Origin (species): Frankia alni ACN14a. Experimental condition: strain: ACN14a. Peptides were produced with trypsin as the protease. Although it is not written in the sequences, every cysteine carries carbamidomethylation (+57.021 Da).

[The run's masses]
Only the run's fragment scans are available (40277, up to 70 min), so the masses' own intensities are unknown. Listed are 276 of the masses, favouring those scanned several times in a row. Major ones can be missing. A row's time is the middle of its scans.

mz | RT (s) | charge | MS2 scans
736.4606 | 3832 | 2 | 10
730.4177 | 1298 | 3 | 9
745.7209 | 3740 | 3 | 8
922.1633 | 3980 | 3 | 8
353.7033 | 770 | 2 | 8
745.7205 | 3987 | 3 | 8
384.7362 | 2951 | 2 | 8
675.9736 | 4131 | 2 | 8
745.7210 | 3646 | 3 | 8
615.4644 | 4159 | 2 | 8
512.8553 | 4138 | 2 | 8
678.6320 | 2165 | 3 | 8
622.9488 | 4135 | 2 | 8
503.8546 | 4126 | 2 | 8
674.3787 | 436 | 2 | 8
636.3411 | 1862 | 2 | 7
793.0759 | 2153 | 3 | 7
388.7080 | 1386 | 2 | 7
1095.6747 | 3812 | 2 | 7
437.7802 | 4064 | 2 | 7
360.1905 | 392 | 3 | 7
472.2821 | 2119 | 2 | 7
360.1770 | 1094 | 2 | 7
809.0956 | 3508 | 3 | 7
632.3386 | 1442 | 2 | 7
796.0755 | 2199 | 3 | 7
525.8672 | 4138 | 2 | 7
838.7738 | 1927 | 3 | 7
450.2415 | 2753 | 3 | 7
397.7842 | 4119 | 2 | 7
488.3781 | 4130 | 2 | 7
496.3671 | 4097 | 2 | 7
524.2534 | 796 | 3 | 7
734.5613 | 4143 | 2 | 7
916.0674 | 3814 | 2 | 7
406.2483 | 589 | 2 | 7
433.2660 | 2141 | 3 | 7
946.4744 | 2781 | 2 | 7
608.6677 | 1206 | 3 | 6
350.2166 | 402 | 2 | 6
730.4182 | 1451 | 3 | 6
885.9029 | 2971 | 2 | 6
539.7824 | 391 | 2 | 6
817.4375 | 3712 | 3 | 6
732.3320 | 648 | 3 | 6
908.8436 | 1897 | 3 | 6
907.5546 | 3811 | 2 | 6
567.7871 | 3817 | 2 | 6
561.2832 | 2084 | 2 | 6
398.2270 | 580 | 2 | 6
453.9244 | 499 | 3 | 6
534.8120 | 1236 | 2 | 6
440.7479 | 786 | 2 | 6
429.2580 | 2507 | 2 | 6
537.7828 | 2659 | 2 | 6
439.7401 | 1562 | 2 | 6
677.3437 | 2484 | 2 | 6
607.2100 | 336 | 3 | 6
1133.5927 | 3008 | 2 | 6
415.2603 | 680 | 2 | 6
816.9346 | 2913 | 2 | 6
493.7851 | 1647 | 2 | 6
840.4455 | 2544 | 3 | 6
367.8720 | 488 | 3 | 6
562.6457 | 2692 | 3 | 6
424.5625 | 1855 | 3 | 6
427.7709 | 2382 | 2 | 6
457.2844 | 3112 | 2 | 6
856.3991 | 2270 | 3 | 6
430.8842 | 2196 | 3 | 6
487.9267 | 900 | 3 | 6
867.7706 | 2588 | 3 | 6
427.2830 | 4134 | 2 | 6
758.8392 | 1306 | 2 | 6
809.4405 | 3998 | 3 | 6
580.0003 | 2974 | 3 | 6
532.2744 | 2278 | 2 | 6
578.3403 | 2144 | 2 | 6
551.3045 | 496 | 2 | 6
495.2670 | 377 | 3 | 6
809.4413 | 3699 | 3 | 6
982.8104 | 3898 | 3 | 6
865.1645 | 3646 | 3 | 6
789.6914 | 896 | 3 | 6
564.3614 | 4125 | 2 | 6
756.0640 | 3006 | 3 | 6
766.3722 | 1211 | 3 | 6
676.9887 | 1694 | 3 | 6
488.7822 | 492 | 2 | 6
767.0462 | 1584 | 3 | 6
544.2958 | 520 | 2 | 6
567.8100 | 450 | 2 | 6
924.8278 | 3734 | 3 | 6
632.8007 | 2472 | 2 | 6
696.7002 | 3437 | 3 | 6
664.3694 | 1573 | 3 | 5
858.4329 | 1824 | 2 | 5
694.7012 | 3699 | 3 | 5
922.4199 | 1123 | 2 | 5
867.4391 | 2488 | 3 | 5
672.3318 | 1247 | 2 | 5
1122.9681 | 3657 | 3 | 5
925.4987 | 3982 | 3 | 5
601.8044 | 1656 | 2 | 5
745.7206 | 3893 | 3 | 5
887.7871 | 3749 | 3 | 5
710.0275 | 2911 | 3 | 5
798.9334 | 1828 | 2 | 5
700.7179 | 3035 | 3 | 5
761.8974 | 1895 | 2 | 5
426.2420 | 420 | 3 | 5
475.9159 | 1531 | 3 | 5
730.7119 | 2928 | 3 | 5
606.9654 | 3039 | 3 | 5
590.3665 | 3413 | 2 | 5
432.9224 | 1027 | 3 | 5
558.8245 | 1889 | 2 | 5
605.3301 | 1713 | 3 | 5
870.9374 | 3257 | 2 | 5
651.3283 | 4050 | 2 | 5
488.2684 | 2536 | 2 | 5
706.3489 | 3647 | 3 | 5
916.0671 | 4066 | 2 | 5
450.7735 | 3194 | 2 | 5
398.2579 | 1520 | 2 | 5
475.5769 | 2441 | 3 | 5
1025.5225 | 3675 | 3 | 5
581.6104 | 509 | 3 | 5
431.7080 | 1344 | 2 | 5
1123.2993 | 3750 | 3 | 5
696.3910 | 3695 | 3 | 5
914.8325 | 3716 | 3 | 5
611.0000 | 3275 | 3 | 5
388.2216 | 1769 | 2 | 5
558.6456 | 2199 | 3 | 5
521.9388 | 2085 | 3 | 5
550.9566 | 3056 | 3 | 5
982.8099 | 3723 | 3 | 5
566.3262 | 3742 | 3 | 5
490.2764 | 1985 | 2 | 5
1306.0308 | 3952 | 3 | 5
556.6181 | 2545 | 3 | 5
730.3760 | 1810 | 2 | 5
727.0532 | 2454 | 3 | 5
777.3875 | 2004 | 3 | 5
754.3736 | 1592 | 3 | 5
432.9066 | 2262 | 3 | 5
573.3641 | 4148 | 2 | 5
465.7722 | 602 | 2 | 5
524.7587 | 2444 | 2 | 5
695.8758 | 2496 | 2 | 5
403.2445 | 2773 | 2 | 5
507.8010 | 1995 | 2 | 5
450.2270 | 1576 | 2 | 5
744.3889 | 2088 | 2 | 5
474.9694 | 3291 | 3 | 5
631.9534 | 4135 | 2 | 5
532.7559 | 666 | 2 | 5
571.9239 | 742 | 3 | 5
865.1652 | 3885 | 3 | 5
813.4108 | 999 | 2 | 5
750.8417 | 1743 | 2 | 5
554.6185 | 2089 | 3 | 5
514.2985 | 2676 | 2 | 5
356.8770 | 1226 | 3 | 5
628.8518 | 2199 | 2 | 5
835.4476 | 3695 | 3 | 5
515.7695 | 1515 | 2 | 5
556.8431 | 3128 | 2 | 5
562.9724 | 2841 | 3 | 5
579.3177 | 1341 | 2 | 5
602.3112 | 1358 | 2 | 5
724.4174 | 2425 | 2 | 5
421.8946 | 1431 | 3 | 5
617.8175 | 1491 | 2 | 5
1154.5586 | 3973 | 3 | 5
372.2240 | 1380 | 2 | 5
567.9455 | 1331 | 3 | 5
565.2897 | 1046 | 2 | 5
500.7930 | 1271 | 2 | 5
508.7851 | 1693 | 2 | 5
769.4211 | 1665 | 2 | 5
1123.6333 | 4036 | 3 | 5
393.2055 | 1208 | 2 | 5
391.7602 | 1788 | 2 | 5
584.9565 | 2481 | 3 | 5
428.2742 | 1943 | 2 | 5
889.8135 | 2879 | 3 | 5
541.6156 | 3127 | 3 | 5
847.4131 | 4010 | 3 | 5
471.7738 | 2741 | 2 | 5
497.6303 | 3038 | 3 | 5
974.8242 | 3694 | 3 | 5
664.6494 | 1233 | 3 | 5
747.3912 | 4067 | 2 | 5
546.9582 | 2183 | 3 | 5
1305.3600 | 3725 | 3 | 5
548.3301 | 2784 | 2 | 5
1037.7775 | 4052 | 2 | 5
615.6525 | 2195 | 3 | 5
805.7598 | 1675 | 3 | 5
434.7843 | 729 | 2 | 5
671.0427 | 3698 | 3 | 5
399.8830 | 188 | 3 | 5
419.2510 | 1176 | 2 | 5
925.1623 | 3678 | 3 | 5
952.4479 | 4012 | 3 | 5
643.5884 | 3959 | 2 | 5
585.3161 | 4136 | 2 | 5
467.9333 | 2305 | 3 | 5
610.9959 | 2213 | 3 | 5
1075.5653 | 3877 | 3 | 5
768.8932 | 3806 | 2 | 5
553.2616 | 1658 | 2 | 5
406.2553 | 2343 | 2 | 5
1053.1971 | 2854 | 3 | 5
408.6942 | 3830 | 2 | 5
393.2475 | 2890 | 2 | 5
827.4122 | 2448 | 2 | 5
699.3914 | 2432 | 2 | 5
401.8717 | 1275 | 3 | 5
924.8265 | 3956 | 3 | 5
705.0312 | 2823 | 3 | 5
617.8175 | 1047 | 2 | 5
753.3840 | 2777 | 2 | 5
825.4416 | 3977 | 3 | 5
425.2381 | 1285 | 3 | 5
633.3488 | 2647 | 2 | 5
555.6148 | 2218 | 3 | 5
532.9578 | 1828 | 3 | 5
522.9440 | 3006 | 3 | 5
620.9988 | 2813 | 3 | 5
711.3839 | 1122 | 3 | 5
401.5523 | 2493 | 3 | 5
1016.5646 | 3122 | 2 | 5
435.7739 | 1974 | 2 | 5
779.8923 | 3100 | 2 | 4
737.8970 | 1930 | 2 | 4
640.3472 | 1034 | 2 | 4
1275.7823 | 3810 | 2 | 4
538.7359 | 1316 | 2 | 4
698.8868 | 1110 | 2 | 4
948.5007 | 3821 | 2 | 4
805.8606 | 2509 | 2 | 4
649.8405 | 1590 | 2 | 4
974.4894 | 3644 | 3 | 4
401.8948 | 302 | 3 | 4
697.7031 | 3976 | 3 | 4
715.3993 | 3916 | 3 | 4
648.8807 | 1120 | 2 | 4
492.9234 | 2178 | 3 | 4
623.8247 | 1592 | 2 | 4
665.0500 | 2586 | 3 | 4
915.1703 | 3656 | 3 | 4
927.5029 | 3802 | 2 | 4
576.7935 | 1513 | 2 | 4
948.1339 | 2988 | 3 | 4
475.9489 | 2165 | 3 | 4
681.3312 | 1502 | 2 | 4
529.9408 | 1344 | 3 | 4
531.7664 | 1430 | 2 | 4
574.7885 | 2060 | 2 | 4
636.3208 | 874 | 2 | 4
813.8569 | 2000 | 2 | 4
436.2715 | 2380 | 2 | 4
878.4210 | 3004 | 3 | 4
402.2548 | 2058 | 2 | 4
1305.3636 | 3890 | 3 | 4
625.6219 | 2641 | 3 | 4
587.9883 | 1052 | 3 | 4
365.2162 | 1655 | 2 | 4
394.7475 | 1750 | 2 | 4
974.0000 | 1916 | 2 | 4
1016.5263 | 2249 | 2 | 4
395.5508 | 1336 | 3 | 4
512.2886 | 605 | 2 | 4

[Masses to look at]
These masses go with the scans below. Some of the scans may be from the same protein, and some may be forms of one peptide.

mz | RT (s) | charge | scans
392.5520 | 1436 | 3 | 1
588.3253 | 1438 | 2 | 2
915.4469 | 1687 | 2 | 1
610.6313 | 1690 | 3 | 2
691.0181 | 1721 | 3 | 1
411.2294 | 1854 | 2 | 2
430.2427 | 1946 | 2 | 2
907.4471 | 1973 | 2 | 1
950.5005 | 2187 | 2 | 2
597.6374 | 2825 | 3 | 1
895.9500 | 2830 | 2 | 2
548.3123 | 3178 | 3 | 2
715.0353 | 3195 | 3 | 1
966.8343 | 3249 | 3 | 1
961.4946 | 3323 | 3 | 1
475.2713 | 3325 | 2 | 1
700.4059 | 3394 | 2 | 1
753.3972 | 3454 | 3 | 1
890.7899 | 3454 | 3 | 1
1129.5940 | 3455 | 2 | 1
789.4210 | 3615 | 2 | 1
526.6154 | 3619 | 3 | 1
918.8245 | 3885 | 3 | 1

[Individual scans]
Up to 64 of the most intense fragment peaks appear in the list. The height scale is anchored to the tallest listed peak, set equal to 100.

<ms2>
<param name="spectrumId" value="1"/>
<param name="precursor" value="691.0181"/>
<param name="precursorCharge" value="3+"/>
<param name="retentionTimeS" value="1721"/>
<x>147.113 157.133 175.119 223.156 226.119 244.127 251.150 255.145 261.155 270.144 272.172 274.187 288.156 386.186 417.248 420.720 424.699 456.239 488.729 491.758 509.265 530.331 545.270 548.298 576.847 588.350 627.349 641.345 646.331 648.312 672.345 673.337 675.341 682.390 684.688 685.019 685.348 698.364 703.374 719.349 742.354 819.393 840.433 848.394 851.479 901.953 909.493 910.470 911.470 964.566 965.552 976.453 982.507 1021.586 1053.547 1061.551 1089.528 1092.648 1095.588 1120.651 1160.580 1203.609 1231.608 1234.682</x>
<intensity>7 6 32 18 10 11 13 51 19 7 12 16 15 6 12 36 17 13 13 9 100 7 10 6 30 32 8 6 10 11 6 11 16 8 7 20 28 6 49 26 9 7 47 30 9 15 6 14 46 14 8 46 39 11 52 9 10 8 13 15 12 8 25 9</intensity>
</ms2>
What each peak is:
m/z 703.374: y6
m/z 840.433: y7
m/z 976.453: b9
m/z 911.470: y8
m/z 982.507: y9
m/z 420.720: y7++
m/z 588.350: y5
m/z 175.119: y1
m/z 848.394: b8
m/z 685.348: precursor-NH3+++
m/z 719.349: b7
m/z 1231.608: b12
m/z 685.019: precursor-H2O+++
m/z 424.699: b8++
m/z 1095.588: y10
m/z 456.239: y8++
m/z 488.729: b9++
m/z 1160.580: b11
m/z 648.312: b6
m/z 1089.528: b10
m/z 545.270: b10++
m/z 742.354: b14++
m/z 491.758: y9++
m/z 1203.609: a12
m/z 819.393: b16-H2O++
m/z 548.298: y10++
Plausible peptides:
* TRASMTAEQLAAHDATLQR (confidence 99%)
Source protein: Short-chain dehydrogenase/reductase (FRAAL3241, Q0RKS0)
Another precursor seems to contribute: IDAGRQPLIGVNK, 2+, precursor 690.90. Ions: y1 147.113, y2 261.155, y4 417.248, y5 530.331, b8 851.479, b10 1021.586, b11 1120.651

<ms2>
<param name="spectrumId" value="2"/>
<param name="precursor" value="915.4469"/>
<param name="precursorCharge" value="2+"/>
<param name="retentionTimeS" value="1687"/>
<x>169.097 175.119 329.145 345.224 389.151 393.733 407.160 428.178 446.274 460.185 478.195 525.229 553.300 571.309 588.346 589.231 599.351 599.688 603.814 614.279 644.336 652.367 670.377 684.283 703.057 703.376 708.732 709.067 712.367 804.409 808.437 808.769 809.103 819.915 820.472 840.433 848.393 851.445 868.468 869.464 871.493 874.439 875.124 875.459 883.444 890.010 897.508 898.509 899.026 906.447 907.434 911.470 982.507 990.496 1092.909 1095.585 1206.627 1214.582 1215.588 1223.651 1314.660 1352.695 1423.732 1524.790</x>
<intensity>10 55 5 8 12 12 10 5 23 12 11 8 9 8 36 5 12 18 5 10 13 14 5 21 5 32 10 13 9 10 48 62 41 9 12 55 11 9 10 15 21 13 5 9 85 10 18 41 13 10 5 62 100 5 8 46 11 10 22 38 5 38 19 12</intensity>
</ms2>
Compared with scan 1, this peptide measures about 241.15 Da lighter. Shared peaks include scan 1's y1, y5, y6, y7, y8, y9 and y10. Shifted by that mass: scan 1's b6 to 407.160 (b4 here), b7 to 478.195 (b5 here).
What each peak is:
m/z 982.507: y9
m/z 883.444: precursor-CH4SO++
m/z 911.470: y8
m/z 175.119: y1
m/z 840.433: y7
m/z 1095.585: y10
m/z 1223.651: y11
m/z 1352.695: y12
m/z 588.346: y5
m/z 703.376: y6
m/z 1423.732: y13
m/z 389.151: b4-H2O
m/z 460.185: b5-H2O
m/z 1524.790: y14
m/z 1206.627: y11-NH3
m/z 478.195: b5
m/z 906.447: precursor-H2O++
m/z 407.160: b4
m/z 712.367: y13++
m/z 589.231: b6-H2O
m/z 603.814: y11-NH3++
m/z 329.145: internal AEQ
Plausible peptides:
* ASM(ox)TAEQLAAHDATLQR (confidence 99%)
Source protein: Short-chain dehydrogenase/reductase (FRAAL3241, Q0RKS0)

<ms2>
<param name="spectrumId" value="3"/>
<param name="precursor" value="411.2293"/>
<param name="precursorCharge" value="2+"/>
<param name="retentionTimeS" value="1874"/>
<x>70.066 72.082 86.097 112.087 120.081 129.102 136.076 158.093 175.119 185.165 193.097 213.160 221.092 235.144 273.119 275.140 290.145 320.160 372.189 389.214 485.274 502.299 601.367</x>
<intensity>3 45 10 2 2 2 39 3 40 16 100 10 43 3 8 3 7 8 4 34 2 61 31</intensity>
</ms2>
What each peak is:
m/z 193.097: a2
m/z 502.299: y4
m/z 72.082: imm(V)
m/z 221.092: b2
m/z 175.119: y1
m/z 136.076: imm(Y)
m/z 389.214: y3
m/z 601.367: y5
m/z 185.165: internal VL-CO
m/z 86.097: imm(L/I)
m/z 213.160: internal VL
m/z 273.119: y2-NH3
m/z 320.160: b3
m/z 290.145: y2
m/z 372.189: y3-NH3
m/z 158.093: y1-NH3
m/z 485.274: y4-NH3
m/z 112.087: imm(R-NH3)
Plausible peptides:
* GYVLVDR (confidence 99%)
Source protein: Dihydrolipoyl dehydrogenase (lpdA, Q0RFF4)

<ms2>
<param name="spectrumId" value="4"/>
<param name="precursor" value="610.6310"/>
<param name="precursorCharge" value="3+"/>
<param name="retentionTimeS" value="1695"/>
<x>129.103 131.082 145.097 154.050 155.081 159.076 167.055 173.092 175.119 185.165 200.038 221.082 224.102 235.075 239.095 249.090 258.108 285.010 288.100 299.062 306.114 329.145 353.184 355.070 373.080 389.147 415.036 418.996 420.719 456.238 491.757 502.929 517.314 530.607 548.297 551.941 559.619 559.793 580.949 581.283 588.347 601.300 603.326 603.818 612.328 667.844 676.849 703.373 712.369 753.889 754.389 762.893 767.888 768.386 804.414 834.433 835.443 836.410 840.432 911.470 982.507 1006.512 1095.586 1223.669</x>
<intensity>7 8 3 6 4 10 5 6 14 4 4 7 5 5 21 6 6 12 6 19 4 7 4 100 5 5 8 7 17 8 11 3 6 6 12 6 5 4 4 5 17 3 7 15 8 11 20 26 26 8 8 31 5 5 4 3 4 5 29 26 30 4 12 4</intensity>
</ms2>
The same neutral mass as scan 2, at another charge and at about the same time. Recurring here: scan 2's y1, y5, y6, y7, y8, y9, y10 and y13++.
What each peak is:
m/z 762.893: y14++
m/z 982.507: y9
m/z 840.432: y7
m/z 712.369: y13++
m/z 703.373: y6
m/z 911.470: y8
m/z 676.849: y12++
m/z 420.719: y7++
m/z 588.347: y5
m/z 603.818: y11-NH3++
m/z 175.119: y1
m/z 1095.586: y10
m/z 548.297: y10++
m/z 667.844: y12-H2O++
m/z 491.757: y9++
m/z 159.076: b2
m/z 754.389: y14-H2O++ isotope
m/z 612.328: y11++
m/z 753.889: y14-H2O++
m/z 456.238: y8++
m/z 131.082: a2
m/z 603.326: y11-H2O++
m/z 329.145: internal AEQ
m/z 249.090: internal M(ox)T
m/z 258.108: internal EQ
m/z 173.092: internal TA
m/z 288.100: b3-H2O
m/z 517.314: y4
m/z 235.075: internal SM(ox)
m/z 389.147: b4-H2O
m/z 836.410: y15++
m/z 155.081: internal TA-H2O
m/z 306.114: b3
m/z 804.414: y15-CH4SO++
m/z 145.097: internal TA-CO
Plausible peptides:
* ASM(ox)TAEQLAAHDATLQR (confidence 99%)
Source protein: Short-chain dehydrogenase/reductase (FRAAL3241, Q0RKS0)

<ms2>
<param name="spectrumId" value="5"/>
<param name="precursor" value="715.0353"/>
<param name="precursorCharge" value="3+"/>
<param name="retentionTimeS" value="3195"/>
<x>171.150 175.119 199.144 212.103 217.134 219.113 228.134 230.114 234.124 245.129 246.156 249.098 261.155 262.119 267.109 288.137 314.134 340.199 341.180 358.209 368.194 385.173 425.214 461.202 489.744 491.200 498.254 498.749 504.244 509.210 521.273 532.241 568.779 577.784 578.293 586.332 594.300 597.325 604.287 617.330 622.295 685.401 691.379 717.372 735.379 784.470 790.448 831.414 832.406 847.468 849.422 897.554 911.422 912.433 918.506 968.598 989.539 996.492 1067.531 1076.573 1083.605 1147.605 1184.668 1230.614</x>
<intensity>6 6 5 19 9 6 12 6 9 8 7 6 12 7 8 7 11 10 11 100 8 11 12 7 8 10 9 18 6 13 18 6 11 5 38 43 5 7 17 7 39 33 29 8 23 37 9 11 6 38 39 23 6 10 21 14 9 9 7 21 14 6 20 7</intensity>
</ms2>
What each peak is:
m/z 358.209: y3
m/z 622.295: b6
m/z 849.422: b8
m/z 578.293: y5
m/z 847.468: y8
m/z 691.379: y6
m/z 735.379: b7
m/z 1076.573: y11
m/z 918.506: y9
m/z 212.103: internal PN
m/z 521.273: y4
m/z 498.749: b9++
m/z 604.287: b6-H2O
m/z 509.210: b5
m/z 261.155: y2
m/z 425.214: b8++
m/z 228.134: internal IN
m/z 831.414: b8-H2O
m/z 341.180: y3-NH3
m/z 568.779: b11-H2O++
m/z 340.199: y3-H2O
m/z 491.200: b5-H2O
m/z 996.492: b9
m/z 790.448: y7
m/z 989.539: y10
m/z 234.124: internal NF-CO
m/z 267.109: b2
m/z 368.194: b7++
m/z 717.372: b7-H2O
m/z 489.744: b9-H2O++
m/z 262.119: internal NF
m/z 1067.531: b10
m/z 504.244: y4-NH3
m/z 1147.605: y12
m/z 230.114: internal ASA
m/z 219.113: internal FA
m/z 249.098: b2-H2O
m/z 594.300: a6
m/z 577.784: b11++
Plausible peptides:
* EHGGQIINFASAAGVLGYPNK (confidence 99%)
Source protein: Short-chain dehydrogenase/reductase (FRAAL3241, Q0RKS0)
Another precursor seems to contribute: FPTDALVVPSGGLR, 2+, precursor 714.90. Ions: y1 175.119, b2 245.129, b4 461.202, b5 532.241, y6 586.332, y7 685.401, y8 784.470, y9 897.554, y12 1184.668

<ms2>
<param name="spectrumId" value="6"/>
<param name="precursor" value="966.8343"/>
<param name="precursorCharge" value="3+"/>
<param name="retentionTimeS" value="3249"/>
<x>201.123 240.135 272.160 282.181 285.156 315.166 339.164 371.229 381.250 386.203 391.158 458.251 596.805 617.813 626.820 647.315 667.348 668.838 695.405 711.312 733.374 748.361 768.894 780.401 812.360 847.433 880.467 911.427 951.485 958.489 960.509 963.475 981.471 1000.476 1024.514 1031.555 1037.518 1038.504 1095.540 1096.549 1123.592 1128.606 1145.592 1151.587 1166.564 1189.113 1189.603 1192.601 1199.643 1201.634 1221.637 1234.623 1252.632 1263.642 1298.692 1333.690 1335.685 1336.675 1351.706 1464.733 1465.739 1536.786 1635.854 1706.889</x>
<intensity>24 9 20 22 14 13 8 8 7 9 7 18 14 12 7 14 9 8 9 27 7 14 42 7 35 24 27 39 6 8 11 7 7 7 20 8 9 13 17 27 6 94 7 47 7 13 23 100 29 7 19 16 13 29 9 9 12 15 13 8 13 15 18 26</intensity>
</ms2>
What each peak is:
m/z 1192.601: y10
m/z 1128.606: y10-CH4SO
m/z 1151.587: b11
m/z 768.894: b15++
m/z 911.427: y7
m/z 812.360: y6
m/z 1199.643: y11-CH4SO
m/z 1263.642: y11
m/z 711.312: y5
m/z 1706.889: b17
m/z 201.123: b2
m/z 847.433: y7-CH4SO
m/z 282.181: internal PAI
m/z 272.160: b3
m/z 1024.514: y8
m/z 1635.854: b16
m/z 1095.540: y9
m/z 1234.623: b12-H2O
m/z 1536.786: b15
m/z 748.361: y6-CH4SO
m/z 285.156: internal VNA
m/z 596.805: y10++
m/z 647.315: y5-CH4SO
m/z 1038.504: b10
m/z 315.166: internal TVN
m/z 1351.706: b13
m/z 1465.739: b14
m/z 1252.632: b12
m/z 617.813: b12-H2O++
m/z 960.509: y8-CH4SO
m/z 1333.690: b13-H2O
m/z 667.348: b13-H2O++
m/z 386.203: internal TVNA
m/z 240.135: internal APA
m/z 371.229: b4
m/z 1031.555: y9-CH4SO
m/z 733.374: b14++
m/z 381.250: internal PAIV
m/z 963.475: b9-H2O
m/z 981.471: b9
m/z 626.820: b12++
m/z 1123.592: a11
Plausible peptides:
* TVAVEWASHGITVNAVAPAIVTPM(ox)YER (confidence 99%)
Source protein: Short-chain dehydrogenase/reductase (FRAAL3241, Q0RKS0)

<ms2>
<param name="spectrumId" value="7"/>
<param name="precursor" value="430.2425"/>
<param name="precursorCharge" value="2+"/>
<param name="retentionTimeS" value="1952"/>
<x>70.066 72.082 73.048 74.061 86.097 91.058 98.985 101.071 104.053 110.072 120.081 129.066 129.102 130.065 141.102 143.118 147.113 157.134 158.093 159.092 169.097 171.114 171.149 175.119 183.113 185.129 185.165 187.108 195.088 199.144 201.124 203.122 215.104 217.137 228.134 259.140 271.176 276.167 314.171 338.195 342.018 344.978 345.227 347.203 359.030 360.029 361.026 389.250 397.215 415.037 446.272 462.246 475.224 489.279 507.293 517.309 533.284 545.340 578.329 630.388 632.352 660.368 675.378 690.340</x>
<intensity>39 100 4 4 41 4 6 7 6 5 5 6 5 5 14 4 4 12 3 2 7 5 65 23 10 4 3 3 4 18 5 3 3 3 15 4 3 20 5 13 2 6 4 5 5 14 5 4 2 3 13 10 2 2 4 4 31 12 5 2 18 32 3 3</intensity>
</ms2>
What each peak is:
m/z 72.082: imm(V)
m/z 533.284: y4
m/z 175.119: y1
m/z 276.167: y2
m/z 632.352: y5
m/z 228.134: b3
m/z 462.246: y3
m/z 101.071: a2
m/z 129.066: b2
m/z 259.140: y2-NH3
m/z 74.061: imm(T)
m/z 158.093: y1-NH3
m/z 159.092: imm(W)
Plausible peptides:
* GAVVAWTR (confidence 99%)
Source protein: Short-chain dehydrogenase/reductase (FRAAL3241, Q0RKS0)

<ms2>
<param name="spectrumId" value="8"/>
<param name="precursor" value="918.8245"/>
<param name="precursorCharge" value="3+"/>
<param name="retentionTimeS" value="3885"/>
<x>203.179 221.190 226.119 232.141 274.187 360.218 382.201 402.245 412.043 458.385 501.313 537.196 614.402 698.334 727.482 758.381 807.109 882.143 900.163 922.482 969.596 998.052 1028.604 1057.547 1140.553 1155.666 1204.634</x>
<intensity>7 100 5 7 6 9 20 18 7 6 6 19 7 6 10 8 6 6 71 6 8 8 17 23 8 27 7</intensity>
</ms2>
What each peak is:
m/z 1155.666: y11
m/z 402.245: y4
m/z 727.482: y7
m/z 1140.553: b11
m/z 969.596: y9
m/z 232.141: y2
m/z 614.402: y6
m/z 501.313: y5
Plausible peptides:
* TTDHGVTVSLESGTTIDAELLLVAVGR (confidence 90%)
Source protein: Dihydrolipoyl dehydrogenase (lpdA, Q0RFF4)

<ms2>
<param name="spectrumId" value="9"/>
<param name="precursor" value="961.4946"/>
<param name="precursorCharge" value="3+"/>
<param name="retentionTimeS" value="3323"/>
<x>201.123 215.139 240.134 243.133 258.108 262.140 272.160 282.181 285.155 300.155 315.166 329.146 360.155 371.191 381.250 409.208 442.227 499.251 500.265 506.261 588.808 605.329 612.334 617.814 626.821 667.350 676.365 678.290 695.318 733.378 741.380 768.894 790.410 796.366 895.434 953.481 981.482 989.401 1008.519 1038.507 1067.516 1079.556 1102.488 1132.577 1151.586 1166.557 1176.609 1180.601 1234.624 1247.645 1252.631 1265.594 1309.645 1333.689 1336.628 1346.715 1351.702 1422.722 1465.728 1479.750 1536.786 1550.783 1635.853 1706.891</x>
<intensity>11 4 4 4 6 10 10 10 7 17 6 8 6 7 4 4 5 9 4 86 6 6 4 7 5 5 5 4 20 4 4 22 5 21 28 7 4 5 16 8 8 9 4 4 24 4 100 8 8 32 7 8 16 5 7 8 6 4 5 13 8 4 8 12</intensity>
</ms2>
Relative to scan 6, this peptide measures about 16.02 Da lighter. Shared peaks include that scan's b12, b12++, b13, b14++, b15, b15++, b16 and b17. Shifted by that mass, divided by the ion's charge: scan 6's y10++ to 588.808, y11 to 1247.645.
What each peak is:
m/z 1176.609: y10
m/z 1247.645: y11
m/z 895.434: y7
m/z 1151.586: b11
m/z 768.894: b15++
m/z 796.366: y6
m/z 695.318: y5
m/z 300.155: internal AVE
m/z 1008.519: y8
m/z 1706.891: b17
m/z 201.123: b2
m/z 272.160: b3
m/z 282.181: internal PAI
m/z 1079.556: y9
m/z 1635.853: b16
m/z 1536.786: b15
m/z 1234.624: b12-H2O
m/z 1346.715: y12
m/z 1038.507: b10
m/z 617.814: b12-H2O++
m/z 285.155: internal VNA
m/z 953.481: a9
m/z 1252.631: b12
m/z 315.166: internal TVN
m/z 588.808: y10++
m/z 1351.702: b13
m/z 667.350: b13-H2O++
m/z 1333.689: b13-H2O
m/z 626.821: b12++
m/z 240.134: internal APA
m/z 215.139: internal IT
m/z 381.250: internal PAIV
m/z 733.378: b14++
m/z 981.482: b9
m/z 678.290: y5-NH3
Plausible peptides:
* TVAVEWASHGITVNAVAPAIVTPMYER (confidence 90%)
Source protein: Short-chain dehydrogenase/reductase (FRAAL3241, Q0RKS0)

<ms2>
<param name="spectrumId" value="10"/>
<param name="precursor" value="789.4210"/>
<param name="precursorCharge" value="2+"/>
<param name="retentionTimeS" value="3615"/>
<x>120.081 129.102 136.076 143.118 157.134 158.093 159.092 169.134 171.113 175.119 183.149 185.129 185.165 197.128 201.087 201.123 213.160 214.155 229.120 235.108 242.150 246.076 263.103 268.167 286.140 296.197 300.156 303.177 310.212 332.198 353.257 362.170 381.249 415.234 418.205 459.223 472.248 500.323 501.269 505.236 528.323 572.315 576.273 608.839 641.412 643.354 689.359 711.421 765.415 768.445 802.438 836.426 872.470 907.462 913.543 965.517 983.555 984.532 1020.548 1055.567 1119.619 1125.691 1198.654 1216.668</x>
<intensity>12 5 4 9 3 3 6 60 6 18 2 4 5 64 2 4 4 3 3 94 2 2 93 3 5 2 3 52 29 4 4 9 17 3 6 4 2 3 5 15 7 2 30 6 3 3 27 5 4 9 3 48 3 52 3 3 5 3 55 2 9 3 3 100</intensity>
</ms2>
What each peak is:
m/z 1216.668: y12
m/z 235.108: a2
m/z 263.103: b2
m/z 197.128: internal VP
m/z 169.134: internal VP-CO
m/z 1020.548: y10
m/z 907.462: y9
m/z 303.177: y3
m/z 836.426: y8
m/z 576.273: y6
m/z 310.212: internal PVL
m/z 689.359: y7
m/z 175.119: y1
m/z 381.249: internal PVLA
m/z 505.236: y5
m/z 120.081: imm(F)
m/z 362.170: b3
m/z 1119.619: y11
m/z 608.839: y12++
m/z 418.205: y4
m/z 185.165: internal VL-CO
m/z 213.160: internal VL
m/z 459.223: b4
m/z 185.129: internal LA
m/z 332.198: internal LAF
m/z 158.093: y1-NH3
m/z 157.134: internal LA-CO
m/z 1198.654: y12-H2O
m/z 296.197: internal VPV
Plausible peptides:
* DFVPVLAFLASDGAR (confidence 99%)
Source protein: Short-chain dehydrogenase/reductase (FRAAL3241, Q0RKS0)

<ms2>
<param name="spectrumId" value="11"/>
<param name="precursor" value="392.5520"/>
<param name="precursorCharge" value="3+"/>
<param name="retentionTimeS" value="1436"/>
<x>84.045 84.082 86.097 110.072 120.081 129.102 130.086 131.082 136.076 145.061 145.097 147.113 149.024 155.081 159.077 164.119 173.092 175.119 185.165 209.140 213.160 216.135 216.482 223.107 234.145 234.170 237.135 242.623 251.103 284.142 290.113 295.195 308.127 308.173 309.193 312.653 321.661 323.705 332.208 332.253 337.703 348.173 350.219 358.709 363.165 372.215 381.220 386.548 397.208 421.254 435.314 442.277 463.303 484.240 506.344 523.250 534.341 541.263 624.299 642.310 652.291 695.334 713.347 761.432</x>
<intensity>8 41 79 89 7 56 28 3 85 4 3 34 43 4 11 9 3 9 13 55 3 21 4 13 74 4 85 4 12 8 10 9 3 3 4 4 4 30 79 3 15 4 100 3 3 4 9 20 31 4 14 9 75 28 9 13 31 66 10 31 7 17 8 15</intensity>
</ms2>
What each peak is:
m/z 350.219: b3
m/z 110.072: imm(H)
m/z 136.076: imm(Y)
m/z 237.135: b2
m/z 86.097: imm(L/I)
m/z 332.208: b3-H2O
m/z 463.303: b4
m/z 234.145: y2
m/z 541.263: y5
m/z 129.102: y1-H2O
m/z 209.140: a2
m/z 84.082: imm(K-NH3)
m/z 147.113: y1
m/z 397.208: y3
m/z 642.310: y6
m/z 534.341: b5
m/z 130.086: y1-NH3
m/z 484.240: y4
m/z 216.135: y2-H2O
m/z 386.548: precursor-H2O+++
m/z 695.334: y7-H2O
m/z 761.432: b8-H2O
m/z 337.703: b7-H2O++
m/z 223.107: internal SY-CO
m/z 185.165: internal VL-CO
m/z 523.250: y5-H2O
m/z 251.103: internal SY
m/z 159.077: internal TG
m/z 624.299: y6-H2O
m/z 290.113: internal GSY-H2O
m/z 506.344: a5
m/z 381.220: b8-H2O++
m/z 713.347: y7
m/z 155.081: internal AT-H2O
m/z 348.173: y7-H2O++
m/z 309.193: b6-H2O++
m/z 145.061: internal GS
m/z 312.653: y6-H2O++
m/z 242.623: y4++
m/z 321.661: y6++
m/z 145.097: internal AT-CO
m/z 213.160: internal VL
m/z 131.082: internal TG-CO
m/z 173.092: internal AT
m/z 308.127: internal GSY
Plausible peptides:
* HVLLATGSYSK (confidence 99%)
Source protein: Dihydrolipoyl dehydrogenase (lpdA, Q0RFF4)

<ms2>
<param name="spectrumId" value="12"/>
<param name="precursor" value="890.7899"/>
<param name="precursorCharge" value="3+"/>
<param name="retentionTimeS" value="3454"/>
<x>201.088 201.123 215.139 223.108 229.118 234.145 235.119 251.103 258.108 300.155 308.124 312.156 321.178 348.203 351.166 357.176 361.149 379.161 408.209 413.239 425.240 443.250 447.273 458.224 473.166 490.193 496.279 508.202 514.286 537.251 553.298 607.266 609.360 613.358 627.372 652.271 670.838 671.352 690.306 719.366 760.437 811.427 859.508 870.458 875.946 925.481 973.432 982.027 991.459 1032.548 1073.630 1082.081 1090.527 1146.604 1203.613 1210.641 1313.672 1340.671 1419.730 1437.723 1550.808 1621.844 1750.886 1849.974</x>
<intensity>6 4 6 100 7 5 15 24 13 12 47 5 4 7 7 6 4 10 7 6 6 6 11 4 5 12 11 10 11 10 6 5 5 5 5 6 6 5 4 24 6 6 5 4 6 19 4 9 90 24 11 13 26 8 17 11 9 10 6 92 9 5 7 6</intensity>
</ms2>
What each peak is:
m/z 223.108: a2
m/z 1437.723: y13
m/z 991.459: y9
m/z 308.124: b3
m/z 1090.527: y10
m/z 719.366: y13++
m/z 251.103: b2
m/z 1032.548: y19++
m/z 925.481: y17++
m/z 1203.613: y11
m/z 235.119: internal PH
m/z 258.108: internal GAE
m/z 1082.081: y20++
m/z 300.155: internal AEV
m/z 490.193: b5-H2O
m/z 447.273: internal PHLV
m/z 1210.641: y23++
m/z 379.161: b4
m/z 537.251: y5
m/z 508.202: b5
m/z 1340.671: y12
m/z 982.027: y18++
m/z 1550.808: y14
m/z 1146.604: y21++
m/z 351.166: a4
m/z 229.118: internal EV
m/z 1750.886: y16
m/z 408.209: y4
m/z 348.203: internal LPH
m/z 875.946: y16++
m/z 670.838: y12++
m/z 357.176: internal GAEV
m/z 201.088: internal AE
m/z 811.427: y15++
m/z 413.239: internal IVEA
m/z 215.139: internal TI
m/z 443.250: internal EVTI
m/z 1621.844: y15
m/z 234.145: y2
m/z 201.123: internal VT
m/z 321.178: y3
m/z 361.149: b4-H2O
m/z 690.306: b7-H2O
Plausible peptides:
* SYGAEVTIVEALPHLVPLEDESSSK (confidence 99%)
Source protein: Dihydrolipoyl dehydrogenase (lpdA, Q0RFF4)

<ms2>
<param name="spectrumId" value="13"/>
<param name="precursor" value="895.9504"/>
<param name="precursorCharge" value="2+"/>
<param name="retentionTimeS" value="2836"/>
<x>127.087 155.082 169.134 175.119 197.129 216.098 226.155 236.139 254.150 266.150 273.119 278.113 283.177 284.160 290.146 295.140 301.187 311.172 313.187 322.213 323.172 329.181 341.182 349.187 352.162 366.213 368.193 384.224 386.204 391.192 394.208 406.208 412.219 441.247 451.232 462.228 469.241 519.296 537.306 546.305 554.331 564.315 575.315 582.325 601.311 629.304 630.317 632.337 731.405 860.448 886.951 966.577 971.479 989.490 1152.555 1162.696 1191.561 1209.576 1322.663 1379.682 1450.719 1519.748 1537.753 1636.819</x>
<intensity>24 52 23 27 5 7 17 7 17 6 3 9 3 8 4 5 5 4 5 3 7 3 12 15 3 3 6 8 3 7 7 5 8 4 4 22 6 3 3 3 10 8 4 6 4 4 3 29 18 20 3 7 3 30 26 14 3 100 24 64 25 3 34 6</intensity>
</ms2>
What each peak is:
m/z 1209.576: y11
m/z 1379.682: y13
m/z 155.082: b2
m/z 1537.753: y15
m/z 989.490: y9
m/z 632.337: y6
m/z 175.119: y1
m/z 1152.555: y10
m/z 1450.719: y14
m/z 127.087: a2
m/z 1322.663: y12
m/z 169.134: internal PV-CO
m/z 462.228: y4
m/z 860.448: y8
m/z 731.405: y7
m/z 226.155: a3
m/z 254.150: b3
m/z 341.182: b4
m/z 554.331: a7
m/z 412.219: b5
m/z 564.315: b7-H2O
m/z 384.224: a5
m/z 284.160: internal PVS
m/z 216.098: internal SAG
m/z 323.172: b4-H2O
m/z 391.192: y3
m/z 394.208: b5-H2O
m/z 236.139: b3-H2O
m/z 266.150: internal PVS-H2O
m/z 469.241: b6
m/z 582.325: b7
m/z 1636.819: y16
m/z 313.187: a4
m/z 197.129: internal PV
m/z 451.232: b6-H2O
m/z 575.315: y5
m/z 441.247: a6
m/z 290.146: y2
m/z 971.479: y9-H2O
m/z 886.951: precursor-H2O++
m/z 1519.748: y15-H2O
m/z 1191.561: y11-H2O
m/z 329.181: internal SAGL
m/z 273.119: y2-NH3
Plausible peptides:
* GPVSAGLGYEEVGIATDR (confidence 99%)
Source protein: Dihydrolipoyl dehydrogenase (lpdA, Q0RFF4)

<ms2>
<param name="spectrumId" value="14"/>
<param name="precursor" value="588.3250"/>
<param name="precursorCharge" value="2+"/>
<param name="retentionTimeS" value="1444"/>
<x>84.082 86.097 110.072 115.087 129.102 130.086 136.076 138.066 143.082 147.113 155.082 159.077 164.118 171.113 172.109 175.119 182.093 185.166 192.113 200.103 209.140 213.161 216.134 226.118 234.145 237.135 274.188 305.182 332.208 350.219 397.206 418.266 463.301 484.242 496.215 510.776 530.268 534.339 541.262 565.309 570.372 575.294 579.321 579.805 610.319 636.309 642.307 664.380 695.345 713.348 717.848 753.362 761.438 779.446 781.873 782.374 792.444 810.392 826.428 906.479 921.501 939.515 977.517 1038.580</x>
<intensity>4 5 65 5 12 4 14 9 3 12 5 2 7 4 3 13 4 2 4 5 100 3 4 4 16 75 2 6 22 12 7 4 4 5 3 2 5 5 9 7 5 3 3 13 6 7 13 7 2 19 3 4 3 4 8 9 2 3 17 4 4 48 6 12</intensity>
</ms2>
Same neutral mass as scan 11, in a different charge state and at about the same time. The peaks in common include that scan's b5, y1, y2, y3, y4, y5, y6 and y7.
What each peak is:
m/z 209.140: a2
m/z 237.135: b2
m/z 110.072: imm(H)
m/z 939.515: y9
m/z 332.208: b3-H2O
m/z 713.348: y7
m/z 826.428: y8
m/z 234.145: y2
m/z 136.076: imm(Y)
m/z 579.805: precursor-NH3++
m/z 642.307: y6
m/z 147.113: y1
m/z 129.102: y1-H2O
m/z 1038.580: y10
m/z 350.219: b3
m/z 541.262: y5
m/z 397.206: y3
m/z 86.097: imm(L/I)
m/z 484.242: y4
m/z 534.339: b5
m/z 84.082: imm(K-NH3)
m/z 463.301: b4
m/z 130.086: y1-NH3
m/z 216.134: y2-H2O
m/z 921.501: y9-H2O
m/z 779.446: b8
m/z 761.438: b8-H2O
m/z 213.161: internal VL
m/z 579.321: precursor-H2O++
m/z 185.166: internal VL-CO
m/z 695.345: y7-H2O
m/z 159.077: internal TG
Plausible peptides:
* HVLLATGSYSK (confidence 99%)
Source protein: Dihydrolipoyl dehydrogenase (lpdA, Q0RFF4)

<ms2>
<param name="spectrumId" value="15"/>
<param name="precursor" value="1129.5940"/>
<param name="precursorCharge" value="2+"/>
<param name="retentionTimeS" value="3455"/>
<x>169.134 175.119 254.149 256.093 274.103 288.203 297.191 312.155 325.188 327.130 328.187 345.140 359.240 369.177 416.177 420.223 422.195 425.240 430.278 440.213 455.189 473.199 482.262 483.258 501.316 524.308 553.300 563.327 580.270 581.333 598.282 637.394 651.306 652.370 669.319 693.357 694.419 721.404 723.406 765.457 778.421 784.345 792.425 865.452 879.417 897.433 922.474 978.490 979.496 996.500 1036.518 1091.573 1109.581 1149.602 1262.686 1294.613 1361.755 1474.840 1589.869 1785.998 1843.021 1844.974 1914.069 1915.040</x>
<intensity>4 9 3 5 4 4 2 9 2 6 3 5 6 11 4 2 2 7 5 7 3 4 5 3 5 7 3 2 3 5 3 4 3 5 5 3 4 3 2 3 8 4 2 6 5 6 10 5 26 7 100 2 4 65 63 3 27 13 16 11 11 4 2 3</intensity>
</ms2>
What each peak is:
m/z 1036.518: y12
m/z 1149.602: y13
m/z 1262.686: y14
m/z 1361.755: y15
m/z 979.496: y11
m/z 1589.869: y17
m/z 1474.840: y16
m/z 1785.998: y19
m/z 1843.021: y20
m/z 369.177: internal GPVD
m/z 922.474: y10
m/z 312.155: internal PVD
m/z 175.119: y1
m/z 778.421: y8
m/z 425.240: internal PVDL
m/z 524.308: internal PVDLV
m/z 996.500: b11
m/z 897.433: b10
m/z 865.452: y9
m/z 359.240: y3
m/z 327.130: b4-H2O
m/z 256.093: b3-H2O
m/z 345.140: b4
m/z 430.278: y4
m/z 879.417: b10-H2O
m/z 978.490: b11-H2O
m/z 669.319: b8
m/z 501.316: y5
m/z 274.103: b3
m/z 784.345: b9
m/z 473.199: b6
m/z 416.177: b5
m/z 637.394: internal PVDLVI
m/z 1109.581: b12
m/z 288.203: y2
m/z 721.404: y7
m/z 455.189: b6-H2O
m/z 328.187: internal VDL
m/z 651.306: b8-H2O
m/z 254.149: internal GPV
m/z 325.188: internal AGPV
m/z 1091.573: b12-H2O
Plausible peptides:
* ADSAAGPVDLVILGGGSGGYAAALR (confidence 99%)
Source protein: Dihydrolipoyl dehydrogenase (lpdA, Q0RFF4)

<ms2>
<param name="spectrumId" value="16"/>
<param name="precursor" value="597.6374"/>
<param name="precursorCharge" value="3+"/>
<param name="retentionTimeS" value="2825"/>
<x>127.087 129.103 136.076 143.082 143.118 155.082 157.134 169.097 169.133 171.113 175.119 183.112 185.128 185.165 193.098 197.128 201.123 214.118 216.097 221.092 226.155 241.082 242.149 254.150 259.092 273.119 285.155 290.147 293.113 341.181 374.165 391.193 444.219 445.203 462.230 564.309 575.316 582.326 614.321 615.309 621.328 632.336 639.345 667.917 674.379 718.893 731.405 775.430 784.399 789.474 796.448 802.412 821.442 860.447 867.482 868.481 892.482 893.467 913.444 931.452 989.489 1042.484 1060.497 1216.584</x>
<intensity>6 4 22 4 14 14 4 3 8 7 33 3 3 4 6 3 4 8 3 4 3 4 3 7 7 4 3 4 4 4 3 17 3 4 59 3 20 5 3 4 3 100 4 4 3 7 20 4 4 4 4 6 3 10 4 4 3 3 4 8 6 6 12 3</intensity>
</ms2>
Same neutral mass as scan 13, at another charge and at about the same time. The peaks in common include scan 13's y2, y3, y4, y5, y6, y7, y8 and y9.
What each peak is:
m/z 632.336: y6
m/z 462.230: y4
m/z 175.119: y1
m/z 136.076: imm(Y)
m/z 575.316: y5
m/z 731.405: y7
m/z 391.193: y3
m/z 155.082: b2
m/z 143.118: internal GL-CO
m/z 1060.497: b11
m/z 860.447: y8
m/z 931.452: b10
m/z 169.133: internal PV-CO
m/z 254.150: b3
m/z 171.113: internal GL
m/z 259.092: internal EE
m/z 127.087: a2
m/z 989.489: y9
m/z 193.098: internal GY-CO
m/z 802.412: b9
m/z 1042.484: b11-H2O
m/z 582.326: b7
m/z 221.092: internal GY
m/z 241.082: internal EE-H2O
m/z 273.119: y2-NH3
m/z 639.345: b8
m/z 290.147: y2
m/z 157.134: internal IA-CO
m/z 293.113: internal YE
m/z 445.203: y4-NH3
m/z 784.399: b9-H2O
m/z 913.444: b10-H2O
m/z 341.181: b4
m/z 615.309: y6-NH3
m/z 374.165: y3-NH3
m/z 444.219: y4-H2O
m/z 564.309: b7-H2O
m/z 614.321: y6-H2O
m/z 185.128: internal IA
m/z 216.097: internal SAG
m/z 226.155: a3
m/z 242.149: internal AGL
m/z 197.128: internal PV
m/z 1216.584: b13
Plausible peptides:
* GPVSAGLGYEEVGIATDR (confidence 99%)
Source protein: Dihydrolipoyl dehydrogenase (lpdA, Q0RFF4)

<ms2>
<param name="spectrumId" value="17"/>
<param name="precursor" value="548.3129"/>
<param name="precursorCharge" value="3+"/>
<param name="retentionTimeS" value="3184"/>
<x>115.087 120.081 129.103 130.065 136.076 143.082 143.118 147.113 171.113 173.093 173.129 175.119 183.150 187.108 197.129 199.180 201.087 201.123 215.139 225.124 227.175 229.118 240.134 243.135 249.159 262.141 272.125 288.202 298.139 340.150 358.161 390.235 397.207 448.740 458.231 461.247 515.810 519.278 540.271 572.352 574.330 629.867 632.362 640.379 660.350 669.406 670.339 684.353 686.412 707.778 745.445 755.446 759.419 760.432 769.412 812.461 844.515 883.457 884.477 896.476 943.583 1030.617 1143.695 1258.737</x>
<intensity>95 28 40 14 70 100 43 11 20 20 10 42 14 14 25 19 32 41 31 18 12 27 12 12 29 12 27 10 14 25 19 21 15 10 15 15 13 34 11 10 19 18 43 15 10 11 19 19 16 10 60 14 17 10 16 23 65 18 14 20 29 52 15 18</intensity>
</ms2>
What each peak is:
m/z 143.082: b2
m/z 115.087: a2
m/z 844.515: y7
m/z 745.445: y6
m/z 1030.617: y9
m/z 632.362: y5
m/z 201.123: internal LS
m/z 129.103: y1-H2O
m/z 519.278: y4
m/z 201.087: internal AE
m/z 215.139: internal EL-CO
m/z 943.583: y8
m/z 229.118: internal LD
m/z 272.125: b3
m/z 340.150: internal ELD-H2O
m/z 390.235: y3
m/z 173.093: internal AE-CO
m/z 358.161: internal ELD
m/z 199.180: internal LI-CO
m/z 629.867: y11++
m/z 1258.737: y11
m/z 225.124: internal EL-H2O
m/z 686.412: y12++
m/z 1143.695: y10
m/z 187.108: y3-NH3++
m/z 515.810: y9++
m/z 227.175: internal LI
m/z 262.141: y2
m/z 243.135: internal EL
m/z 147.113: y1
m/z 173.129: internal LS-CO
m/z 572.352: y10++
Plausible peptides:
* AAELDLSVVLIEKDK (confidence 99%)
Source protein: Dihydrolipoyl dehydrogenase (lpdA, Q0RFF4)

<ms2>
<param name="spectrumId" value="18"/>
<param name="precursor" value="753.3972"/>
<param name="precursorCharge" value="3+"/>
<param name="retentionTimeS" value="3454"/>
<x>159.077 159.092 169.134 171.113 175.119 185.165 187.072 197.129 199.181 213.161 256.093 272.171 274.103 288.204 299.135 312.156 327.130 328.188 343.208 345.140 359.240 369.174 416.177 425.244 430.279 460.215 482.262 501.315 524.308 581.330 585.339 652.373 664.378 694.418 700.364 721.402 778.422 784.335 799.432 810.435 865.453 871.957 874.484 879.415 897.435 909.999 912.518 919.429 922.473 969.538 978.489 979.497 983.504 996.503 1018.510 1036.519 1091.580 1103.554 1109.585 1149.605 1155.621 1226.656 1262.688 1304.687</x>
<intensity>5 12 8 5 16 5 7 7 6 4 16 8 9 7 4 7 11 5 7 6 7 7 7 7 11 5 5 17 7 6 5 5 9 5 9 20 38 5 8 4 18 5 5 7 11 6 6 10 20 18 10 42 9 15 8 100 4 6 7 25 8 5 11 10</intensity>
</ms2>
Same neutral mass as scan 15, in a different charge state and at about the same time. The peaks in common include that scan's y7, y8, y9, y10, y11, y12, y13 and y14.
What each peak is:
m/z 1036.519: y12
m/z 979.497: y11
m/z 778.422: y8
m/z 1149.605: y13
m/z 922.473: y10
m/z 721.402: y7
m/z 865.453: y9
m/z 501.315: y5
m/z 256.093: b3-H2O
m/z 175.119: y1
m/z 996.503: b11
m/z 327.130: b4-H2O
m/z 897.435: b10
m/z 1262.688: y14
m/z 430.279: y4
m/z 978.489: b11-H2O
m/z 274.103: b3
m/z 664.378: y6
m/z 1018.510: y12-H2O
m/z 169.134: internal PV-CO
m/z 1109.585: b12
m/z 359.240: y3
m/z 312.156: internal PVD
m/z 187.072: b2
m/z 524.308: internal PVDLV
m/z 879.415: b10-H2O
m/z 416.177: b5
m/z 288.204: y2
m/z 197.129: internal PV
m/z 345.140: b4
m/z 171.113: internal LG
m/z 159.077: a2
m/z 185.165: internal LV-CO
m/z 328.188: internal VDL
m/z 213.161: internal LV
m/z 1091.580: b12-H2O
Plausible peptides:
* ADSAAGPVDLVILGGGSGGYAAALR (confidence 99%)
Source protein: Dihydrolipoyl dehydrogenase (lpdA, Q0RFF4)

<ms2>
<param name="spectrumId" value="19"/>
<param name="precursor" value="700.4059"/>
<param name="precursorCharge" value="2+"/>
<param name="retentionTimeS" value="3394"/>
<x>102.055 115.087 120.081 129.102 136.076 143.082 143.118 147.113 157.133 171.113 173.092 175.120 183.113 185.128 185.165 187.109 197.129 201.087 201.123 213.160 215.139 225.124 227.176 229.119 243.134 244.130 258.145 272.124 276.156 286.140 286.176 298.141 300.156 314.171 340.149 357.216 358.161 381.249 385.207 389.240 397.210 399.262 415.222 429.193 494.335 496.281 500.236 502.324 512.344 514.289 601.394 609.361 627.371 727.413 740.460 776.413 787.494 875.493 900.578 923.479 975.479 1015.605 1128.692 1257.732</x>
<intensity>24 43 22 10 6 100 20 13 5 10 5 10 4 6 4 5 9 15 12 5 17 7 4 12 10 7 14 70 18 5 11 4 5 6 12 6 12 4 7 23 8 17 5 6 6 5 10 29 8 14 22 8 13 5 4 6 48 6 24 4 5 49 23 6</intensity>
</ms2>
Compared with scan 17, the neutral mass is about 243.12 Da lighter. Recurring here: that scan's b2, b3 and y1. Shifted by that mass: scan 17's y4 to 276.156 (y2 here), y5 to 389.240 (y3 here), y6 to 502.324 (y4 here), y7 to 601.394 (y5 here), y9 to 787.494 (y7 here).
What each peak is:
m/z 143.082: b2
m/z 272.124: b3
m/z 1015.605: y9
m/z 787.494: y7
m/z 115.087: a2
m/z 502.324: y4
m/z 102.055: imm(E)
m/z 900.578: y8
m/z 389.240: y3
m/z 1128.692: y10
m/z 601.394: y5
m/z 276.156: y2
m/z 215.139: internal EL-CO
m/z 399.262: internal LSVV
m/z 201.087: internal AE
m/z 258.145: y2-H2O
m/z 147.113: y1
m/z 201.123: internal LS
m/z 340.149: internal ELD-H2O
m/z 229.119: internal LD
m/z 358.161: internal ELD
m/z 286.176: internal SVV
m/z 129.102: y1-H2O
m/z 243.134: internal EL
m/z 500.236: b5
m/z 225.124: internal EL-H2O
m/z 244.130: a3
m/z 385.207: b4
m/z 1257.732: y11
m/z 314.171: internal AEL
m/z 357.216: a4
m/z 415.222: internal DLSV
m/z 213.160: internal VL
m/z 173.092: internal AE-CO
m/z 187.109: internal SV
m/z 185.165: internal VL-CO
m/z 183.113: internal LS-H2O
m/z 227.176: internal LI
Plausible peptides:
* AAELDLSVVLIEK (confidence 99%)
Source protein: Dihydrolipoyl dehydrogenase (lpdA, Q0RFF4)

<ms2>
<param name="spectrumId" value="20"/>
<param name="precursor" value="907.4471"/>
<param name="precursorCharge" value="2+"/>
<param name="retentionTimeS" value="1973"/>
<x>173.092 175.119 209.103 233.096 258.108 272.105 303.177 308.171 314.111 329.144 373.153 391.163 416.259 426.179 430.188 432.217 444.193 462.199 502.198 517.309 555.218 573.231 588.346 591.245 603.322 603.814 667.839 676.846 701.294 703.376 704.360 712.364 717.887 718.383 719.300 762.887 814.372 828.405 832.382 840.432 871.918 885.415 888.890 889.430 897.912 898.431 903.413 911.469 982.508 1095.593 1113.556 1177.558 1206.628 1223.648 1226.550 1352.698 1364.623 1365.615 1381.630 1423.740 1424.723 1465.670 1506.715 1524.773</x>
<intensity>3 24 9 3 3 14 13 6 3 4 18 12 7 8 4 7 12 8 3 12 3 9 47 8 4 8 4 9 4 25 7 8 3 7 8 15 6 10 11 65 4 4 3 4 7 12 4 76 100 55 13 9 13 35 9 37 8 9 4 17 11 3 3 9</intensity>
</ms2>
Relative to scan 4, the neutral mass is about 15.99 Da lighter. Shared peaks include that scan's y6, y7, y8, y9, y10, y12++, y13++ and y14++. Moved by the same mass, divided by the ion's charge: that scan's y15++ to 828.405.
What each peak is:
m/z 982.508: y9
m/z 911.469: y8
m/z 840.432: y7
m/z 1095.593: y10
m/z 588.346: y5
m/z 1352.698: y12
m/z 1223.648: y11
m/z 703.376: y6
m/z 175.119: y1
m/z 373.153: b4-H2O
m/z 1423.740: y13
m/z 762.887: y14++
m/z 272.105: b3-H2O
m/z 1206.628: y11-NH3
m/z 303.177: y2
m/z 517.309: y4
m/z 898.431: precursor-H2O++
m/z 444.193: b5-H2O
m/z 391.163: b4
m/z 832.382: b8
m/z 828.405: y15++
m/z 1524.773: y14
m/z 1226.550: b12
m/z 209.103: internal AH
m/z 676.846: y12++
m/z 573.231: b6-H2O
m/z 591.245: b6
m/z 712.364: y13++
m/z 462.199: b5
m/z 719.300: b7
m/z 603.814: y11-NH3++
m/z 416.259: y3
m/z 814.372: b8-H2O
m/z 885.415: b9-H2O
m/z 1381.630: b14-NH3
m/z 603.322: y11-H2O++
m/z 329.144: internal AEQ
m/z 903.413: b9
m/z 701.294: b7-H2O
m/z 667.839: y12-H2O++
m/z 871.918: y16++
m/z 233.096: internal MT
m/z 258.108: internal EQ
m/z 173.092: internal TA
Plausible peptides:
* ASMTAEQLAAHDATLQR (confidence 99%)
Source protein: Short-chain dehydrogenase/reductase (FRAAL3241, Q0RKS0)

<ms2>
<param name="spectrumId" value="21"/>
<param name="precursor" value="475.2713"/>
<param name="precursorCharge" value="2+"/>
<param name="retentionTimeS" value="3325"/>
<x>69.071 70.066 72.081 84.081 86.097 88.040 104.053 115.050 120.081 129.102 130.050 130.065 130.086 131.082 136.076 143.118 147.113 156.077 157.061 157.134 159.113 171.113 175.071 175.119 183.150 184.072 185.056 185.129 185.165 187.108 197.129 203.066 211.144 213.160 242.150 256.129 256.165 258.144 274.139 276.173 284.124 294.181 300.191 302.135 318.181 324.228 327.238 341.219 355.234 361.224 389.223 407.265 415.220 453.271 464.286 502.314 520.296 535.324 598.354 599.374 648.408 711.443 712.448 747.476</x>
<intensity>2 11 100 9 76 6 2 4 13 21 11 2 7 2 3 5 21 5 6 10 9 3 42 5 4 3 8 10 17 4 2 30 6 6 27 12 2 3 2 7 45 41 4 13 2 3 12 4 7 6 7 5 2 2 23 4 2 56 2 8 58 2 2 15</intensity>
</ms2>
What each peak is:
m/z 72.081: imm(V)
m/z 86.097: imm(L/I)
m/z 648.408: y6
m/z 535.324: y5
m/z 284.124: b3-H2O
m/z 175.071: a2
m/z 294.181: y2
m/z 203.066: b2
m/z 242.150: internal IAG
m/z 464.286: y4
m/z 129.102: y1-H2O
m/z 147.113: y1
m/z 185.165: internal VI-CO
m/z 747.476: y7
m/z 302.135: b3
m/z 120.081: imm(F)
m/z 159.113: internal SV-CO
m/z 84.081: imm(K-NH3)
m/z 185.056: b2-H2O
m/z 130.086: y1-NH3
m/z 276.173: y2-H2O
m/z 88.040: a1
m/z 213.160: internal VI
m/z 143.118: internal GL-CO
m/z 407.265: y3
m/z 341.219: internal VIAG
m/z 300.191: internal SVI
m/z 187.108: internal SV
m/z 171.113: internal GL
m/z 274.139: a3
m/z 318.181: internal GLF
m/z 415.220: b4
Plausible peptides:
* DSVIAGLFK (confidence 99%)
Source protein: Dihydrolipoyl dehydrogenase (lpdA, Q0RFF4)
Another precursor seems to contribute: IAAVKDLLPLLEK, 3+, precursor 474.97. Ions: b2 185.129, b3 256.165, b4 355.234, b6 598.354, y5 599.374, b7 711.443

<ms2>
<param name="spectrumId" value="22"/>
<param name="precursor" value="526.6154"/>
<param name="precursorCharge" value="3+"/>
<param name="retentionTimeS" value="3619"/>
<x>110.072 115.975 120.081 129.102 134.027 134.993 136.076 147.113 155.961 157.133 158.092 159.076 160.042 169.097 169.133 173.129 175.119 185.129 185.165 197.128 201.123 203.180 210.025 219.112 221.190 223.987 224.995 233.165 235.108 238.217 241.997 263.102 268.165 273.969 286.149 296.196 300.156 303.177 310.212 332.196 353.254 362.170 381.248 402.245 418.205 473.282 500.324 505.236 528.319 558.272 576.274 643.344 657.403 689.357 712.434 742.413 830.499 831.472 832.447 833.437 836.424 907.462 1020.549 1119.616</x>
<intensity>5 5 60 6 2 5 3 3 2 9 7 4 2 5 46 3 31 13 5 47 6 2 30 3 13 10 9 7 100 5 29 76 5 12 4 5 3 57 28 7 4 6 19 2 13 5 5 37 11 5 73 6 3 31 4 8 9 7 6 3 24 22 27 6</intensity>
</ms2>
Same neutral mass as scan 10, at another charge and at about the same time. The peaks in common include that scan's y4, y5, y6, y7, y8, y9, y10 and y11.
What each peak is:
m/z 235.108: a2
m/z 263.102: b2
m/z 576.274: y6
m/z 120.081: imm(F)
m/z 303.177: y3
m/z 197.128: internal VP
m/z 169.133: internal VP-CO
m/z 505.236: y5
m/z 689.357: y7
m/z 175.119: y1
m/z 310.212: internal PVL
m/z 1020.549: y10
m/z 836.424: y8
m/z 907.462: y9
m/z 381.248: internal PVLA
m/z 185.129: internal LA
m/z 418.205: y4
m/z 528.319: internal PVLAF
m/z 157.133: internal LA-CO
m/z 742.413: b7
m/z 332.196: internal LAF
m/z 158.092: y1-NH3
m/z 1119.616: y11
m/z 362.170: b3
m/z 296.196: internal VPV
m/z 159.076: internal AS
m/z 286.149: y3-NH3
m/z 219.112: internal AF
Plausible peptides:
* DFVPVLAFLASDGAR (confidence 99%)
Source protein: Short-chain dehydrogenase/reductase (FRAAL3241, Q0RKS0)

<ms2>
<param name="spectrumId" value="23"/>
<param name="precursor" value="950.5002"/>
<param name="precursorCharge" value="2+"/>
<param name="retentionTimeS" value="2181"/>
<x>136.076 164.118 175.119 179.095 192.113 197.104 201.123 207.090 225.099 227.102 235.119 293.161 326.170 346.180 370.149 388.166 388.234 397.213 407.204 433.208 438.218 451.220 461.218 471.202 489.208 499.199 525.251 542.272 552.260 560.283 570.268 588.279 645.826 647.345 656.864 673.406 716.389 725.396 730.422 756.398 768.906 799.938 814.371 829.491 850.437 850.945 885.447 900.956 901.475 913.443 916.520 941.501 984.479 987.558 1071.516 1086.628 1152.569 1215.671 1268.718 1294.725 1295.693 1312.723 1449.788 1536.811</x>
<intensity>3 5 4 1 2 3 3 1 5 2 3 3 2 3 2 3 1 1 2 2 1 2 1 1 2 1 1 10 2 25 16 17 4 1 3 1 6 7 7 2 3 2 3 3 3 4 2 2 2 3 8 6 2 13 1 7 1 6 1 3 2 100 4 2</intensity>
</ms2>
What each peak is:
m/z 1312.723: y14
m/z 560.283: a5
m/z 588.279: b5
m/z 570.268: b5-H2O
m/z 987.558: y11
m/z 916.520: y10
m/z 1086.628: y12
m/z 730.422: y8
m/z 725.396: y15++
m/z 941.501: precursor-H2O++
m/z 716.389: y15-H2O++
m/z 1215.671: y13
m/z 225.099: internal SH
m/z 850.945: y17++ isotope
m/z 175.119: y1
m/z 1449.788: y15
m/z 197.104: internal SH-CO
m/z 136.076: imm(Y)
m/z 829.491: y9
m/z 201.123: b2
m/z 850.437: y17++
m/z 913.443: b8
m/z 656.864: y14++
m/z 235.119: internal HP
m/z 814.371: b7
m/z 1294.725: y14-H2O
m/z 346.180: b3-H2O
m/z 768.906: y16++
m/z 451.220: b4
m/z 984.479: b9
m/z 1295.693: y14-NH3
m/z 489.208: internal TYSH
m/z 900.956: y18++
m/z 1536.811: y16
m/z 326.170: internal PEV
m/z 433.208: b4-H2O
m/z 885.447: a8
m/z 227.102: internal PE
m/z 1152.569: b11-H2O
m/z 388.234: y4
m/z 673.406: y7
m/z 1071.516: b10
Plausible peptides:
* VTYSHPEVASVGLTAAAAR (confidence 99%)
Source protein: Dihydrolipoyl dehydrogenase (lpdA, Q0RFF4)

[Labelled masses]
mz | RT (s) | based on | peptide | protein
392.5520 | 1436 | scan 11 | HVLLATGSYSK | lpdA
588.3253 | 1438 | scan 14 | HVLLATGSYSK | lpdA
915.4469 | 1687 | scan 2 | ASM(ox)TAEQLAAHDATLQR | Short-chain dehydrogenase/reductase (Q0RKS0)
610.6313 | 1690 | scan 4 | ASM(ox)TAEQLAAHDATLQR | Short-chain dehydrogenase/reductase (Q0RKS0)
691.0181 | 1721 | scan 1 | TRASMTAEQLAAHDATLQR | Short-chain dehydrogenase/reductase (Q0RKS0)
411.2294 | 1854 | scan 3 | GYVLVDR | lpdA
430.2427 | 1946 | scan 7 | GAVVAWTR | Short-chain dehydrogenase/reductase (Q0RKS0)
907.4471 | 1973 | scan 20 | ASMTAEQLAAHDATLQR | Short-chain dehydrogenase/reductase (Q0RKS0)
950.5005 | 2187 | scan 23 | VTYSHPEVASVGLTAAAAR | lpdA
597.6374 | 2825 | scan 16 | GPVSAGLGYEEVGIATDR | lpdA
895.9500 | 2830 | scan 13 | GPVSAGLGYEEVGIATDR | lpdA
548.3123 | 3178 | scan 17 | AAELDLSVVLIEKDK | lpdA
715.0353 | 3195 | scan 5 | EHGGQIINFASAAGVLGYPNK | Short-chain dehydrogenase/reductase (Q0RKS0)
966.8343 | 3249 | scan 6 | TVAVEWASHGITVNAVAPAIVTPM(ox)YER | Short-chain dehydrogenase/reductase (Q0RKS0)
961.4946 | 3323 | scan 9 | TVAVEWASHGITVNAVAPAIVTPMYER | Short-chain dehydrogenase/reductase (Q0RKS0)
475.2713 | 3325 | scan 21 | DSVIAGLFK | lpdA
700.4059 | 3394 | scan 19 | AAELDLSVVLIEK | lpdA
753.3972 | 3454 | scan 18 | ADSAAGPVDLVILGGGSGGYAAALR | lpdA
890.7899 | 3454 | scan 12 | SYGAEVTIVEALPHLVPLEDESSSK | lpdA
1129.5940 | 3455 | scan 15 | ADSAAGPVDLVILGGGSGGYAAALR | lpdA
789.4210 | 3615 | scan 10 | DFVPVLAFLASDGAR | Short-chain dehydrogenase/reductase (Q0RKS0)
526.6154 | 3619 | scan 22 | DFVPVLAFLASDGAR | Short-chain dehydrogenase/reductase (Q0RKS0)
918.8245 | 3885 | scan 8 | TTDHGVTVSLESGTTIDAELLLVAVGR | lpdA

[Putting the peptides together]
- Scans 1, 2, 4, 5, 6, 7, 9, 10, 20 and 22: 6 peptides of Short-chain dehydrogenase/reductase (FRAAL3241, Q0RKS0). These scans cover residues 128-148, 156-209 and 223-237 of its 254 residues.
- Scans 3, 8, 11, 12, 13, 14, 15, 16, 17, 18, 19, 21 and 23: 10 peptides of Dihydrolipoyl dehydrogenase (lpdA, Q0RFF4). These scans cover residues 2-41, 92-100, 137-147, 193-217, 241-292 and 344-362 of its 460 residues.